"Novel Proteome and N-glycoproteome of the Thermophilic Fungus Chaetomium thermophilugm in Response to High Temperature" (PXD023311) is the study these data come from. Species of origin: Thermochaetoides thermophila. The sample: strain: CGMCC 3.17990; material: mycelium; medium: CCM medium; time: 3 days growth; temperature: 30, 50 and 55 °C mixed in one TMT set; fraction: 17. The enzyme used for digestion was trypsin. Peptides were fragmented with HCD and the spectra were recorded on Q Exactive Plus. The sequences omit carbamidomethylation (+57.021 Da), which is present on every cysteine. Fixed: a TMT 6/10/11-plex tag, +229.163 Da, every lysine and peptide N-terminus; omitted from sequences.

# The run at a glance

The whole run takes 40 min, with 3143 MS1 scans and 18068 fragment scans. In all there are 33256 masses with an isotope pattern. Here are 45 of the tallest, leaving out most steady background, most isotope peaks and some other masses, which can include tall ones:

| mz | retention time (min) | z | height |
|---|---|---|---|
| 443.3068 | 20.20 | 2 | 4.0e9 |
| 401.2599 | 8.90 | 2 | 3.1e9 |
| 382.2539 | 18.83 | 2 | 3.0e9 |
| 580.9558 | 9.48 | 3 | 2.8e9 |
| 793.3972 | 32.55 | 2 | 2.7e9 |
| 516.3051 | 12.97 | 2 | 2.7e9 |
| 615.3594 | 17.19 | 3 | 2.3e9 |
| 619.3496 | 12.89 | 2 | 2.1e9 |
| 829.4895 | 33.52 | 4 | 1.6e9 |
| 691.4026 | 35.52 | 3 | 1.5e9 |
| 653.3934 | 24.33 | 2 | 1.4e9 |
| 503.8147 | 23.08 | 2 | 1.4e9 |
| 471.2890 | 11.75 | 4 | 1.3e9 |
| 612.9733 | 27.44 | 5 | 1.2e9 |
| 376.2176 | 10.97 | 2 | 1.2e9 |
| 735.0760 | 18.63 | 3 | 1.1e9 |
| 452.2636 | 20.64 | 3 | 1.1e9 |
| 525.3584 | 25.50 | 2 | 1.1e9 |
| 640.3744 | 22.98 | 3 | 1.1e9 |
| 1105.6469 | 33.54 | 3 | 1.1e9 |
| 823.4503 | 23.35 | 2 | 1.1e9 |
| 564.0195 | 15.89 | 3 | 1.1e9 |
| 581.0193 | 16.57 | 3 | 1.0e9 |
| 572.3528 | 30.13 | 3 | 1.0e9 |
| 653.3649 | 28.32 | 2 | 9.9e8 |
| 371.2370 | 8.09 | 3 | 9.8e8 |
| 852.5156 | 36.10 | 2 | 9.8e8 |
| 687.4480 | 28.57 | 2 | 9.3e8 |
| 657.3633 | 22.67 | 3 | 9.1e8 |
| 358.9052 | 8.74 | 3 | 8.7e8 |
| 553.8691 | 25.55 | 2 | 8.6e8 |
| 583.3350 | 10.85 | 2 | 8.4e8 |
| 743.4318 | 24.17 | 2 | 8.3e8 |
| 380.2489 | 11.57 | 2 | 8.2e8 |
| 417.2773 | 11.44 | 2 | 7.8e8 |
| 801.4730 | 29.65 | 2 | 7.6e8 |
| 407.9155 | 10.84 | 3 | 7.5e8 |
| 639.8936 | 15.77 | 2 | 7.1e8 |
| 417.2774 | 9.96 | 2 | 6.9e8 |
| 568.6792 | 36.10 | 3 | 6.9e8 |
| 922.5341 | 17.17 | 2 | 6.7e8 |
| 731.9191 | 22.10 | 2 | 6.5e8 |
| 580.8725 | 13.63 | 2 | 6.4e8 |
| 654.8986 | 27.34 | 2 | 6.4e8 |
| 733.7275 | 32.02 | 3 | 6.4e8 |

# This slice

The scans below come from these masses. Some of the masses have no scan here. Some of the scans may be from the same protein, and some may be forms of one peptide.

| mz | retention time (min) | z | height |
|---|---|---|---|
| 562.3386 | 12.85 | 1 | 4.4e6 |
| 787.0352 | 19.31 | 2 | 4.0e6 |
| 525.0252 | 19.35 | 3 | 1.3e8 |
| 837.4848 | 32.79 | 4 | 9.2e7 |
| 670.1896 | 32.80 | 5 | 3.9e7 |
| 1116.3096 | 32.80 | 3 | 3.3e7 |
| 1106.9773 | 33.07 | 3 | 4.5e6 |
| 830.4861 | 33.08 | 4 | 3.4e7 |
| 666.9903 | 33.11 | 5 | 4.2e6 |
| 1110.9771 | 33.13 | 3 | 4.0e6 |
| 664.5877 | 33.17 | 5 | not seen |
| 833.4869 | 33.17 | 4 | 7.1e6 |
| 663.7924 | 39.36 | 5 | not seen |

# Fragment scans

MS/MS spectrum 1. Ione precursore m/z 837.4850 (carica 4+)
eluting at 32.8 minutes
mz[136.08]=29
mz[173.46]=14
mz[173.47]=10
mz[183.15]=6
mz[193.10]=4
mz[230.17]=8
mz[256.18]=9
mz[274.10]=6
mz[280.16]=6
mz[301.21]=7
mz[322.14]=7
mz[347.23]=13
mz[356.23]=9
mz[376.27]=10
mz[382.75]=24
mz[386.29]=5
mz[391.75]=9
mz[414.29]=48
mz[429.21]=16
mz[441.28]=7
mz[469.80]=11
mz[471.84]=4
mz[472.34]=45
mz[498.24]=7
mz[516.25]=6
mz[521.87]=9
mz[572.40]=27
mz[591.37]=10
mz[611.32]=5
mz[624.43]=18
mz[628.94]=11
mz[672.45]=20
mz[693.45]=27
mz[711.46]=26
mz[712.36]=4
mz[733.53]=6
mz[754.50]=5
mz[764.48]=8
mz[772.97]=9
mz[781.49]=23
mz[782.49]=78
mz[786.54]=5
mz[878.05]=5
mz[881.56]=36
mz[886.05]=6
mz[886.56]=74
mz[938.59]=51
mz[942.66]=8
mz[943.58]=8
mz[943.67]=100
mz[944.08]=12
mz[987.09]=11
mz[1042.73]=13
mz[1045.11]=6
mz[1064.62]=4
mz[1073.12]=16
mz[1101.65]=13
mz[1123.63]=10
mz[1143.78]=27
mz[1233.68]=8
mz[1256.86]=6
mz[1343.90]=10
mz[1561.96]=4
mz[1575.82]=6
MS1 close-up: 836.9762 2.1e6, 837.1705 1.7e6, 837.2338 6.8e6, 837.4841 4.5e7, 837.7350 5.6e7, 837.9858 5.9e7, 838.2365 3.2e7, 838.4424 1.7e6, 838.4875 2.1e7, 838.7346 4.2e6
Annotation: immonium Y = 136.08; whole tag = 230.17; internal TGD = 274.10; b1 = 301.21; internal GYT = 322.14; y1 = 376.27; a2 = 386.29; b2 = 414.29; internal PLW(diox) = 429.21; y4^2+ = 472.34; internal PLW(diox)S = 516.25; y5^2+ = 521.87; y6^2+ = 572.40; y11^3+ = 591.37; b4 = 624.43; y7^2+ = 628.94; y8^2+ = 672.45; b5-H2O = 693.45; b5 = 711.46; y2 = 733.53; a6 = 754.50; b6-H2O = 764.48; y9-NH3^2+ = 772.97; y9^2+ = 781.49; b6 = 782.49; b7 = 881.56; y11^2+ = 886.56; b8 = 938.59; y12^2+ = 943.58; y4 = 943.67; y12^2+ M+1 = 944.08; y13^2+ = 987.09; y5 = 1042.73; y15^2+ = 1073.12; b9 = 1101.65; y16^2+ = 1123.63; y6 = 1143.78; y18^2+ = 1233.68; y7 = 1256.86; y8 = 1343.90; y9 = 1561.96; b14 = 1575.82
Interpretation: AIPLSAVGYTGDSNPLW(diox)SITVPLKK
Chance of being right: 0.90

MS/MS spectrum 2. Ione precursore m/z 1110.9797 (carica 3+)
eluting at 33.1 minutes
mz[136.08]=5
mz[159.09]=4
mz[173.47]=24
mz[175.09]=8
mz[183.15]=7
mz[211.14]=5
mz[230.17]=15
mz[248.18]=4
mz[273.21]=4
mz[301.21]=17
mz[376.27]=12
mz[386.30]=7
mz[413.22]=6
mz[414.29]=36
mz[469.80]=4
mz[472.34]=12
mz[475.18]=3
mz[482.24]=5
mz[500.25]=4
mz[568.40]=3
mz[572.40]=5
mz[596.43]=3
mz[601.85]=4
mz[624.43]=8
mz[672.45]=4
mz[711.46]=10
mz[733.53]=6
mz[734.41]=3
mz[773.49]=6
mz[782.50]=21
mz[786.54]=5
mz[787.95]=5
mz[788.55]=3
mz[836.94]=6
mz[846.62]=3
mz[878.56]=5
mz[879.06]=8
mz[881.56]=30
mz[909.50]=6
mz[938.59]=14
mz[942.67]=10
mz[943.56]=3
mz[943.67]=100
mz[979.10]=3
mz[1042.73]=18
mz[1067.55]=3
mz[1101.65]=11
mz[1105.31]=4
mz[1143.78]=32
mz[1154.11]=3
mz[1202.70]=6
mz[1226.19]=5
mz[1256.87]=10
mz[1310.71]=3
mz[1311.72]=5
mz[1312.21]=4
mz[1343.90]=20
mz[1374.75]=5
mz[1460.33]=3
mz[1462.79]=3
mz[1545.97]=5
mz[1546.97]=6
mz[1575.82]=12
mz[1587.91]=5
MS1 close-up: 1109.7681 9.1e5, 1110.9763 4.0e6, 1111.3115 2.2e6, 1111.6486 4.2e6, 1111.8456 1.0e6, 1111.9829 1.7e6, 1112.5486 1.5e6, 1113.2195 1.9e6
Against scan 1, this peptide measures about 15.99 Da lighter. Shared peaks include scan 1's y4, y4^2+, y5, y6, y6^2+, y7, y8 and y8^2+. Moved by the same mass, divided by the ion's charge: scan 1's y9 to 1545.97, y9^2+ to 773.49, y11^2+ to 878.56, y13^2+ to 979.10.
Annotation: immonium Y = 136.08; immonium W = 159.09; internal IP-CO = 183.15; internal IP = 211.14; whole tag = 230.17; a1 = 273.21; b1 = 301.21; y1 = 376.27; a2 = 386.30; internal PLW(ox) = 413.22; b2 = 414.29; y4^2+ = 472.34; internal PLW(ox)S = 500.25; internal PLK = 568.40; y6^2+ = 572.40; a4 = 596.43; b4 = 624.43; y8^2+ = 672.45; b5 = 711.46; y2 = 733.53; y9^2+ = 773.49; b6 = 782.50; y3 = 846.62; y11^2+ = 878.56; y11^2+ M+1 = 879.06; b7 = 881.56; b8 = 938.59; y4 = 943.67; y13^2+ = 979.10; y5 = 1042.73; b9 = 1101.65; p-NH3^3+ = 1105.31; y6 = 1143.78; b10 = 1202.70; y7 = 1256.87; y8 = 1343.90; b12 = 1374.75; y9 = 1545.97; y9 M+1 = 1546.97; b14 = 1575.82
Interpretation: AIPLSAVGYTGDSNPLW(ox)SITVPLKK
Chance of being right: 0.90

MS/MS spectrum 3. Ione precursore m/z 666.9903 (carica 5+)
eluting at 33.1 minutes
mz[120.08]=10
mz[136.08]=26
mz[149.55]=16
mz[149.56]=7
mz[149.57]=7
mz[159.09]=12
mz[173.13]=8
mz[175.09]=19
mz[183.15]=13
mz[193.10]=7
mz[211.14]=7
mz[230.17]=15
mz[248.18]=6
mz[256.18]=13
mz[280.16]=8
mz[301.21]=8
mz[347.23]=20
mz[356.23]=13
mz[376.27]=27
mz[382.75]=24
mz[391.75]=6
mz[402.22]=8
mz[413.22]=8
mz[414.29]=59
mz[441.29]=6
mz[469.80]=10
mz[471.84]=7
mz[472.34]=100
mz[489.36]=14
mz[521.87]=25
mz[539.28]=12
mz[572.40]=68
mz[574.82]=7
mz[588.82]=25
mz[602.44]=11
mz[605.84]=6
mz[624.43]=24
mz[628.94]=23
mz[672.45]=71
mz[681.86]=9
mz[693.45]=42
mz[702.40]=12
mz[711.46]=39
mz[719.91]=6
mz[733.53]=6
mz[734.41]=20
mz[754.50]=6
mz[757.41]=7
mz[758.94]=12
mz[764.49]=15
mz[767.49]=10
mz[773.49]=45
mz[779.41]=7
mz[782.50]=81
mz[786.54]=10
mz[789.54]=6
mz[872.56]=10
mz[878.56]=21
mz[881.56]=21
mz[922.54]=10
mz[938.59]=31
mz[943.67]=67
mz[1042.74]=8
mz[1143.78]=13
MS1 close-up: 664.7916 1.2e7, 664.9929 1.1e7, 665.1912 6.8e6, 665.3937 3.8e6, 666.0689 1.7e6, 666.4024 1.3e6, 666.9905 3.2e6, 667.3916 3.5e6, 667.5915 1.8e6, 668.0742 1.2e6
Same neutral mass as scan 2, in a different charge state and at about the same time. Recurring here: that scan's y4, y4^2+, y5, y6, y6^2+, y8^2+, y9^2+ and y11^2+.
Annotation: immonium Y = 136.08; immonium W = 159.09; internal IP-CO = 183.15; internal IP = 211.14; whole tag = 230.17; b1 = 301.21; y1 = 376.27; internal PLW(ox) = 413.22; b2 = 414.29; y4^2+ = 472.34; y5^2+ = 521.87; y6^2+ = 572.40; b4 = 624.43; y7^2+ = 628.94; y8^2+ = 672.45; b5-H2O = 693.45; b5 = 711.46; y2 = 733.53; a6 = 754.50; b6-H2O = 764.49; y9^2+ = 773.49; b6 = 782.50; y11^2+ = 878.56; b7 = 881.56; b8 = 938.59; y4 = 943.67; y5 = 1042.74; y6 = 1143.78
Interpretation: AIPLSAVGYTGDSNPLW(ox)SITVPLKK
Chance of being right: 0.90

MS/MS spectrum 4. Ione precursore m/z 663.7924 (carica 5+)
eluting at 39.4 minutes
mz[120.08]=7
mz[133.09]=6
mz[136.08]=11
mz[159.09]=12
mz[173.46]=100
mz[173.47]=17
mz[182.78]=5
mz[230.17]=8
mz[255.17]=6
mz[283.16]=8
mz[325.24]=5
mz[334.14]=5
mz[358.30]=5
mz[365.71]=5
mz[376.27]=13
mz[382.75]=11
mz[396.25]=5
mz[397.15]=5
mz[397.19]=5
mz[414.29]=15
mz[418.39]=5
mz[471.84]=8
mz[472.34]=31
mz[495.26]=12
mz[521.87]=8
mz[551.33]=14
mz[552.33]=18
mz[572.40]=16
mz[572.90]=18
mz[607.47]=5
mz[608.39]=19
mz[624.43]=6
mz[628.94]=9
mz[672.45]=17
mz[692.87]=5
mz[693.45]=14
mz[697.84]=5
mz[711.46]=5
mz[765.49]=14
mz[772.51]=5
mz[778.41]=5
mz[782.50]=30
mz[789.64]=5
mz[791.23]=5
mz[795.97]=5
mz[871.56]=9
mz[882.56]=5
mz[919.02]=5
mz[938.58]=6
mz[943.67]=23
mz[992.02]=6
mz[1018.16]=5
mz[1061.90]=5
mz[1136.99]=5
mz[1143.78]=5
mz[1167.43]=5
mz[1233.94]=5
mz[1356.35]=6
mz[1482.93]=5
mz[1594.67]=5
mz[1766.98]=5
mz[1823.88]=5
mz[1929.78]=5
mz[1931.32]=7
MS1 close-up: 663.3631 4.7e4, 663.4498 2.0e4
Compared with scan 3, this peptide measures about 15.99 Da lighter. Shared peaks include that scan's y1, y4, y4^2+, y5^2+, y6, y6^2+, y7^2+ and y8^2+. Moved by the same mass, divided by the ion's charge: scan 3's y9^2+ to 765.49.
Annotation: immonium Y = 136.08; immonium W = 159.09; whole tag = 230.17; y1 = 376.27; b2 = 414.29; y4^2+ = 472.34; y5^2+ = 521.87; y6^2+ = 572.40; y6^2+ M+1 = 572.90; b4 = 624.43; y7^2+ = 628.94; y8^2+ = 672.45; b5-H2O = 693.45; b5 = 711.46; y9^2+ = 765.49; b6 = 782.50; b8 = 938.58; y4 = 943.67; y6 = 1143.78
Interpretation: AIPLSAVGYTGDSNPLWSITVPLKK
Chance of being right: 0.99

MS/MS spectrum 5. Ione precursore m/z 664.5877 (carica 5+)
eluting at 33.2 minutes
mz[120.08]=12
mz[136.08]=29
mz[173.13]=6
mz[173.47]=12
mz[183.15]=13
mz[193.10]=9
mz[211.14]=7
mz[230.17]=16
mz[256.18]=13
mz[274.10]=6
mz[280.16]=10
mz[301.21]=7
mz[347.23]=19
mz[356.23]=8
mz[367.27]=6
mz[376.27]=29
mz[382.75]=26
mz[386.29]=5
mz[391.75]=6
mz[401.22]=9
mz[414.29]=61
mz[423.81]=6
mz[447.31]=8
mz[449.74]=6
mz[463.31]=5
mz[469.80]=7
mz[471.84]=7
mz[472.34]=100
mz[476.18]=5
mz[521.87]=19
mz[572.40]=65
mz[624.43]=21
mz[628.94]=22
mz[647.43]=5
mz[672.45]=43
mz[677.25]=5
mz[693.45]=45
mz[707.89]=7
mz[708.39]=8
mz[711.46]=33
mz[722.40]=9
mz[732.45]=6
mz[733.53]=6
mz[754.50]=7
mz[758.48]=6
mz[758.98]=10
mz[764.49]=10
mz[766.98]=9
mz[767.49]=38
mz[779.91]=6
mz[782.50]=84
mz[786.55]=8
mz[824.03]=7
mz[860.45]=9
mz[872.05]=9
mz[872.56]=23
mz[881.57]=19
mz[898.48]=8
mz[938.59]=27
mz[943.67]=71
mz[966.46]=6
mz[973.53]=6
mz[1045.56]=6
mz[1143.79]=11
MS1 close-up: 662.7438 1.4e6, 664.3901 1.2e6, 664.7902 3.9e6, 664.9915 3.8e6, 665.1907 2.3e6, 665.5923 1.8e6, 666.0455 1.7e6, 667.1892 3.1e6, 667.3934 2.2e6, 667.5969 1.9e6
Against scan 4, the neutral mass is about 3.98 Da heavier. Recurring here: scan 4's y1, y4, y4^2+, y5^2+, y6, y6^2+, y7^2+ and y8^2+. Moved by the same mass, divided by the ion's charge: scan 4's y9^2+ to 767.49.
Annotation: immonium Y = 136.08; internal IP-CO = 183.15; internal IP = 211.14; whole tag = 230.17; internal TGD = 274.10; b1 = 301.21; y2^2+ = 367.27; y1 = 376.27; a2 = 386.29; internal PLW(kyn) = 401.22; b2 = 414.29; y3^2+ = 423.81; y4^2+ = 472.34; y5^2+ = 521.87; y6^2+ = 572.40; b4 = 624.43; y7^2+ = 628.94; y8^2+ = 672.45; b5-H2O = 693.45; b5 = 711.46; y2 = 733.53; a6 = 754.50; y9-H2O^2+ = 758.48; y9-NH3^2+ = 758.98; b6-H2O = 764.49; y9^2+ = 767.49; b6 = 782.50; y10^2+ = 824.03; y11^2+ = 872.56; b7 = 881.57; b8 = 938.59; y4 = 943.67; y6 = 1143.79
Interpretation: AIPLSAVGYTGDSNPLW(kyn)SITVPLKK
Chance of being right: 0.90

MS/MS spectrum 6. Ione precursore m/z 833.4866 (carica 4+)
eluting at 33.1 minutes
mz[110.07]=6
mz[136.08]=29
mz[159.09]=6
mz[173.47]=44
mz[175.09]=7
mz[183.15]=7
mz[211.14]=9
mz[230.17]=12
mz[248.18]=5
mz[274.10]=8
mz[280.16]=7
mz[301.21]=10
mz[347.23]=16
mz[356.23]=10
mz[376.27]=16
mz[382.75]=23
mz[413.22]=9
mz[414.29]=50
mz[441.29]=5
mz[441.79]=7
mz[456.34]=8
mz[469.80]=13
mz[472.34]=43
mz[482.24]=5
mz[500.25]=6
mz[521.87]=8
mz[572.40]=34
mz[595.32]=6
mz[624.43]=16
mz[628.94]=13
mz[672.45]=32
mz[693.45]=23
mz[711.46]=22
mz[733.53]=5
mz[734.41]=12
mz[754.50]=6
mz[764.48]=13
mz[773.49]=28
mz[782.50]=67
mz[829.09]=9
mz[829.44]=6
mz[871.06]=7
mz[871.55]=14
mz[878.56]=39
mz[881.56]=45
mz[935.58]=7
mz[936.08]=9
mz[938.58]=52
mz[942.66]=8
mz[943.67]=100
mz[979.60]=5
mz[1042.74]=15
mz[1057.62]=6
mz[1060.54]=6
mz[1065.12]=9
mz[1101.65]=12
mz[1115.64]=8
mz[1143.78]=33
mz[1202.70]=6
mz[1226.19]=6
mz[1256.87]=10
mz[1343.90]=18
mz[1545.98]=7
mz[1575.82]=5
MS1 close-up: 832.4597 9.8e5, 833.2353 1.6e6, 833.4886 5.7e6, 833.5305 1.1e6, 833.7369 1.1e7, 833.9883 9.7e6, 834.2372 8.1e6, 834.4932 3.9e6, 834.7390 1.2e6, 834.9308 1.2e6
The same neutral mass as scan 2, in a different charge state and at about the same time. The peaks in common include scan 2's y6, y6^2+, y7, y8, y8^2+, y9, y9^2+ and y11^2+.
Annotation: immonium Y = 136.08; immonium W = 159.09; internal IP-CO = 183.15; internal IP = 211.14; whole tag = 230.17; internal TGD = 274.10; b1 = 301.21; y1 = 376.27; internal PLW(ox) = 413.22; b2 = 414.29; y4^2+ = 472.34; internal PLW(ox)S = 500.25; y5^2+ = 521.87; y6^2+ = 572.40; b4 = 624.43; y7^2+ = 628.94; y8^2+ = 672.45; b5-H2O = 693.45; b5 = 711.46; y2 = 733.53; a6 = 754.50; b6-H2O = 764.48; y9^2+ = 773.49; b6 = 782.50; y11^2+ = 878.56; b7 = 881.56; y12^2+ = 935.58; y12^2+ M+1 = 936.08; b8 = 938.58; y4 = 943.67; y5 = 1042.74; y15^2+ = 1065.12; b9 = 1101.65; y16^2+ = 1115.64; y6 = 1143.78; b10 = 1202.70; y7 = 1256.87; y8 = 1343.90; y9 = 1545.98; b14 = 1575.82
Interpretation: AIPLSAVGYTGDSNPLW(ox)SITVPLKK
Chance of being right: 0.90

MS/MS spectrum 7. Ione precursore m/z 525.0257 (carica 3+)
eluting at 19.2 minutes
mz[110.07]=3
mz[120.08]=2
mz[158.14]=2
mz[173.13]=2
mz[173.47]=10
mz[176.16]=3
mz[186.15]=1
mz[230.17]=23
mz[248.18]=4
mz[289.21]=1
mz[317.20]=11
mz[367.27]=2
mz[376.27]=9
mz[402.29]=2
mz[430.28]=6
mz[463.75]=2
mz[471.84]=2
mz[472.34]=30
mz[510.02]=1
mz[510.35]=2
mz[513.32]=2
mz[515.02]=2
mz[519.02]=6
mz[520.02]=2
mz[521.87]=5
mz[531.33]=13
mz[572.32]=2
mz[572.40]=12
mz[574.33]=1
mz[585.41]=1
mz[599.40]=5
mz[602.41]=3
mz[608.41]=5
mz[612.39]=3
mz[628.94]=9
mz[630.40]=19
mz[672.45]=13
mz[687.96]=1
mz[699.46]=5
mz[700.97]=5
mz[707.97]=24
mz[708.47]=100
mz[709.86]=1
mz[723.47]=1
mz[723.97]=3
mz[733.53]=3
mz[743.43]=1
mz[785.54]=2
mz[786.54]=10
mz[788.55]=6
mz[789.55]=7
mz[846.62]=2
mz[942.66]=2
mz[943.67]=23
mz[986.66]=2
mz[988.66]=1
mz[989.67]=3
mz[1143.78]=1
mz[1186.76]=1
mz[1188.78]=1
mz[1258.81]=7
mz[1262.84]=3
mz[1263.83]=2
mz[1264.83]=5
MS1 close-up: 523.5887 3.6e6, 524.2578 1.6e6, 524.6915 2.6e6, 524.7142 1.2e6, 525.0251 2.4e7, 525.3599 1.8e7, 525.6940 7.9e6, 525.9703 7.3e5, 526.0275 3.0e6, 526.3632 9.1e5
Compared with scan 4, this peptide measures about 1741.87 Da lighter. The peaks in common include scan 4's y1, y4, y4^2+, y5^2+, y6, y6^2+ and y7^2+.
Annotation: whole tag = 230.17; a1 = 289.21; b1 = 317.20; y2^2+ = 367.27; y1 = 376.27; a2 = 402.29; b2 = 430.28; y4^2+ = 472.34; b3-H2O = 513.32; p-H2O^3+ = 519.02; y5^2+ = 521.87; b3 = 531.33; y6^2+ = 572.40; b7^2+ = 599.40; a4 = 602.41; b4-H2O = 612.39; y7^2+ = 628.94; b4 = 630.40; y2 = 733.53; y3 = 846.62; y4 = 943.67; y6 = 1143.78
Interpretation: SITVPLKK
Chance of being right: 0.99

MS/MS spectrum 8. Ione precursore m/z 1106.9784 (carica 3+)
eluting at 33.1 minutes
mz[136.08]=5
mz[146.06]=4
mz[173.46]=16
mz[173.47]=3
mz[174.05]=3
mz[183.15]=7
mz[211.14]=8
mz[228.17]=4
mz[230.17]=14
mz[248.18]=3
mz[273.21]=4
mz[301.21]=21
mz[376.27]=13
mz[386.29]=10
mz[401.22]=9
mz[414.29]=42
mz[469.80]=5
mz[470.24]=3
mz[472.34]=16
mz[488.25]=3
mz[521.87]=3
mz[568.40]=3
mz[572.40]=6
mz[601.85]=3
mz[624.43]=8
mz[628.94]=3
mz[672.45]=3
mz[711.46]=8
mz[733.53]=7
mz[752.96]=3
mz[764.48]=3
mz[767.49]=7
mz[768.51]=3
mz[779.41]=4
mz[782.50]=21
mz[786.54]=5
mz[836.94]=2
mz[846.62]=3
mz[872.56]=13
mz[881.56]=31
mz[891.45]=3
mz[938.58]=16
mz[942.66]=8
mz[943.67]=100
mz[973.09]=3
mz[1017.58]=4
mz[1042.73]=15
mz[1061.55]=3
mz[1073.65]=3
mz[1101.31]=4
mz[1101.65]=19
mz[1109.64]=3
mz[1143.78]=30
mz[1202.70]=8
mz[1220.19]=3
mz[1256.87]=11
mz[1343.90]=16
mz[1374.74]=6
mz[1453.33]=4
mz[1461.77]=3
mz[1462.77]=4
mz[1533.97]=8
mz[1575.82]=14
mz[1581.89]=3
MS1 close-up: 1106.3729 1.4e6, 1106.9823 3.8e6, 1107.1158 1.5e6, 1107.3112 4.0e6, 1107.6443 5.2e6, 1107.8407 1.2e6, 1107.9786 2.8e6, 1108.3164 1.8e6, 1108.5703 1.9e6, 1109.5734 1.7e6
Same neutral mass as scan 5, at another charge and at about the same time. The peaks in common include that scan's y4^2+, y5^2+, y6, y6^2+, y7^2+, y8^2+, y9^2+ and y11^2+.
Annotation: immonium Y = 136.08; internal IP-CO = 183.15; internal IP = 211.14; whole tag = 230.17; a1 = 273.21; b1 = 301.21; y1 = 376.27; a2 = 386.29; internal PLW(kyn) = 401.22; b2 = 414.29; y4^2+ = 472.34; internal PLW(kyn)S = 488.25; y5^2+ = 521.87; internal PLK = 568.40; y6^2+ = 572.40; b4 = 624.43; y7^2+ = 628.94; y8^2+ = 672.45; b5 = 711.46; y2 = 733.53; b6-H2O = 764.48; y9^2+ = 767.49; b6 = 782.50; y3 = 846.62; y11^2+ = 872.56; b7 = 881.56; b8 = 938.58; y4 = 943.67; y13^2+ = 973.09; y5 = 1042.73; a9 = 1073.65; p-NH3^3+ = 1101.31; b9 = 1101.65; y16^2+ = 1109.64; y6 = 1143.78; b10 = 1202.70; y7 = 1256.87; y8 = 1343.90; b12 = 1374.74; y23^2+ = 1453.33; b13 = 1461.77; b13 M+1 = 1462.77; y9 = 1533.97; b14 = 1575.82
Interpretation: AIPLSAVGYTGDSNPLW(kyn)SITVPLKK
Chance of being right: 0.90

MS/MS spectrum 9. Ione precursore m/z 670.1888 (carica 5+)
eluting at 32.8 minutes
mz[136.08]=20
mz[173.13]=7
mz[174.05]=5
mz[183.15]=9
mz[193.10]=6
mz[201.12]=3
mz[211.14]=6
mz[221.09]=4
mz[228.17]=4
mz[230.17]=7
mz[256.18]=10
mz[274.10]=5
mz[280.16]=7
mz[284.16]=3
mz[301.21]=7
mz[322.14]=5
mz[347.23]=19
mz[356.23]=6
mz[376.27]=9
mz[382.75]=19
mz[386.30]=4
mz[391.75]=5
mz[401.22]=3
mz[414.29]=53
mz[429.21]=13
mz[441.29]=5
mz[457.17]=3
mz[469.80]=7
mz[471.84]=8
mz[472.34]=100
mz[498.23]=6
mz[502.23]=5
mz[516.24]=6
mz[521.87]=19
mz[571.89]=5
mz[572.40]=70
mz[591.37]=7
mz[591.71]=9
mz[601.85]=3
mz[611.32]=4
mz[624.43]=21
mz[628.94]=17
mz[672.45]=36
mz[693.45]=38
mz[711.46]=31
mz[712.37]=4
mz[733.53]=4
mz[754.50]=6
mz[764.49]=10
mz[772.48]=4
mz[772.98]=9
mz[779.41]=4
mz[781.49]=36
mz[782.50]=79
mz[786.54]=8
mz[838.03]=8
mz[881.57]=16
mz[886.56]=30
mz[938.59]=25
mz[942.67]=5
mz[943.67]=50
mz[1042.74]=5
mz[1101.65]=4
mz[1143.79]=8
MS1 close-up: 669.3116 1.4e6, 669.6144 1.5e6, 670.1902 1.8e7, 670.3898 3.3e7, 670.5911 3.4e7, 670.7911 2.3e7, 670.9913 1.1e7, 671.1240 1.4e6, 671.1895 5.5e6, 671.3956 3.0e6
The same neutral mass as scan 1, at another charge and at about the same time. Recurring here: scan 1's y5^2+, y6, y6^2+, y7^2+, y8^2+, y9^2+, y11^2+ and y11^3+.
Annotation: immonium Y = 136.08; internal LS-CO = 173.13; internal IP-CO = 183.15; internal GY-CO = 193.10; internal LS = 201.12; internal IP = 211.14; internal GY = 221.09; whole tag = 230.17; internal TGD = 274.10; b1 = 301.21; internal GYT = 322.14; y1 = 376.27; a2 = 386.30; b2 = 414.29; internal PLW(diox) = 429.21; y4^2+ = 472.34; internal PLW(diox)S = 516.24; y5^2+ = 521.87; y6^2+ = 572.40; y11^3+ = 591.37; y11^3+ M+1 = 591.71; b4 = 624.43; y7^2+ = 628.94; y8^2+ = 672.45; b5-H2O = 693.45; b5 = 711.46; y2 = 733.53; a6 = 754.50; b6-H2O = 764.49; y9-H2O^2+ = 772.48; y9-NH3^2+ = 772.98; y9^2+ = 781.49; b6 = 782.50; y10^2+ = 838.03; b7 = 881.57; y11^2+ = 886.56; b8 = 938.59; y4 = 943.67; y5 = 1042.74; b9 = 1101.65; y6 = 1143.79
Interpretation: AIPLSAVGYTGDSNPLW(diox)SITVPLKK
Chance of being right: 0.90

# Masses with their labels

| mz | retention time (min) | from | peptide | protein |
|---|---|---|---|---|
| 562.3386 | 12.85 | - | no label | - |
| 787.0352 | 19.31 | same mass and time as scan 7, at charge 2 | SITVPLKK | Glucoamylase (G0RZA2) |
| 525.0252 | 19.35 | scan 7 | SITVPLKK | Glucoamylase (G0RZA2) |
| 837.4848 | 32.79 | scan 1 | AIPLSAVGYTGDSNPLW(diox)SITVPLKK | Glucoamylase (G0RZA2) |
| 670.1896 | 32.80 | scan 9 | AIPLSAVGYTGDSNPLW(diox)SITVPLKK | Glucoamylase (G0RZA2) |
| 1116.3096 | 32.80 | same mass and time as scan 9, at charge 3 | AIPLSAVGYTGDSNPLW(diox)SITVPLKK | Glucoamylase (G0RZA2) |
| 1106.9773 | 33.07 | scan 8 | AIPLSAVGYTGDSNPLW(kyn)SITVPLKK | Glucoamylase (G0RZA2) |
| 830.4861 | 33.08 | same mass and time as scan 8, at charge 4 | AIPLSAVGYTGDSNPLW(kyn)SITVPLKK | Glucoamylase (G0RZA2) |
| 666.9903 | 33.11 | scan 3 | AIPLSAVGYTGDSNPLW(ox)SITVPLKK | Glucoamylase (G0RZA2) |
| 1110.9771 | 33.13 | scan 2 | AIPLSAVGYTGDSNPLW(ox)SITVPLKK | Glucoamylase (G0RZA2) |
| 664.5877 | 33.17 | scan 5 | AIPLSAVGYTGDSNPLW(kyn)SITVPLKK | Glucoamylase (G0RZA2) |
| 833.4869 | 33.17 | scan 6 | AIPLSAVGYTGDSNPLW(ox)SITVPLKK | Glucoamylase (G0RZA2) |
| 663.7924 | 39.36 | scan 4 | AIPLSAVGYTGDSNPLWSITVPLKK | Glucoamylase (G0RZA2) |

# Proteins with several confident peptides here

- Scans 1, 2, 3, 4, 5, 6, 7, 8 and 9: 2 peptides of Glucoamylase (CTHT_0002240, G0RZA2, Chaetomium thermophilum). These scans cover residues 598-622 of its 667 residues.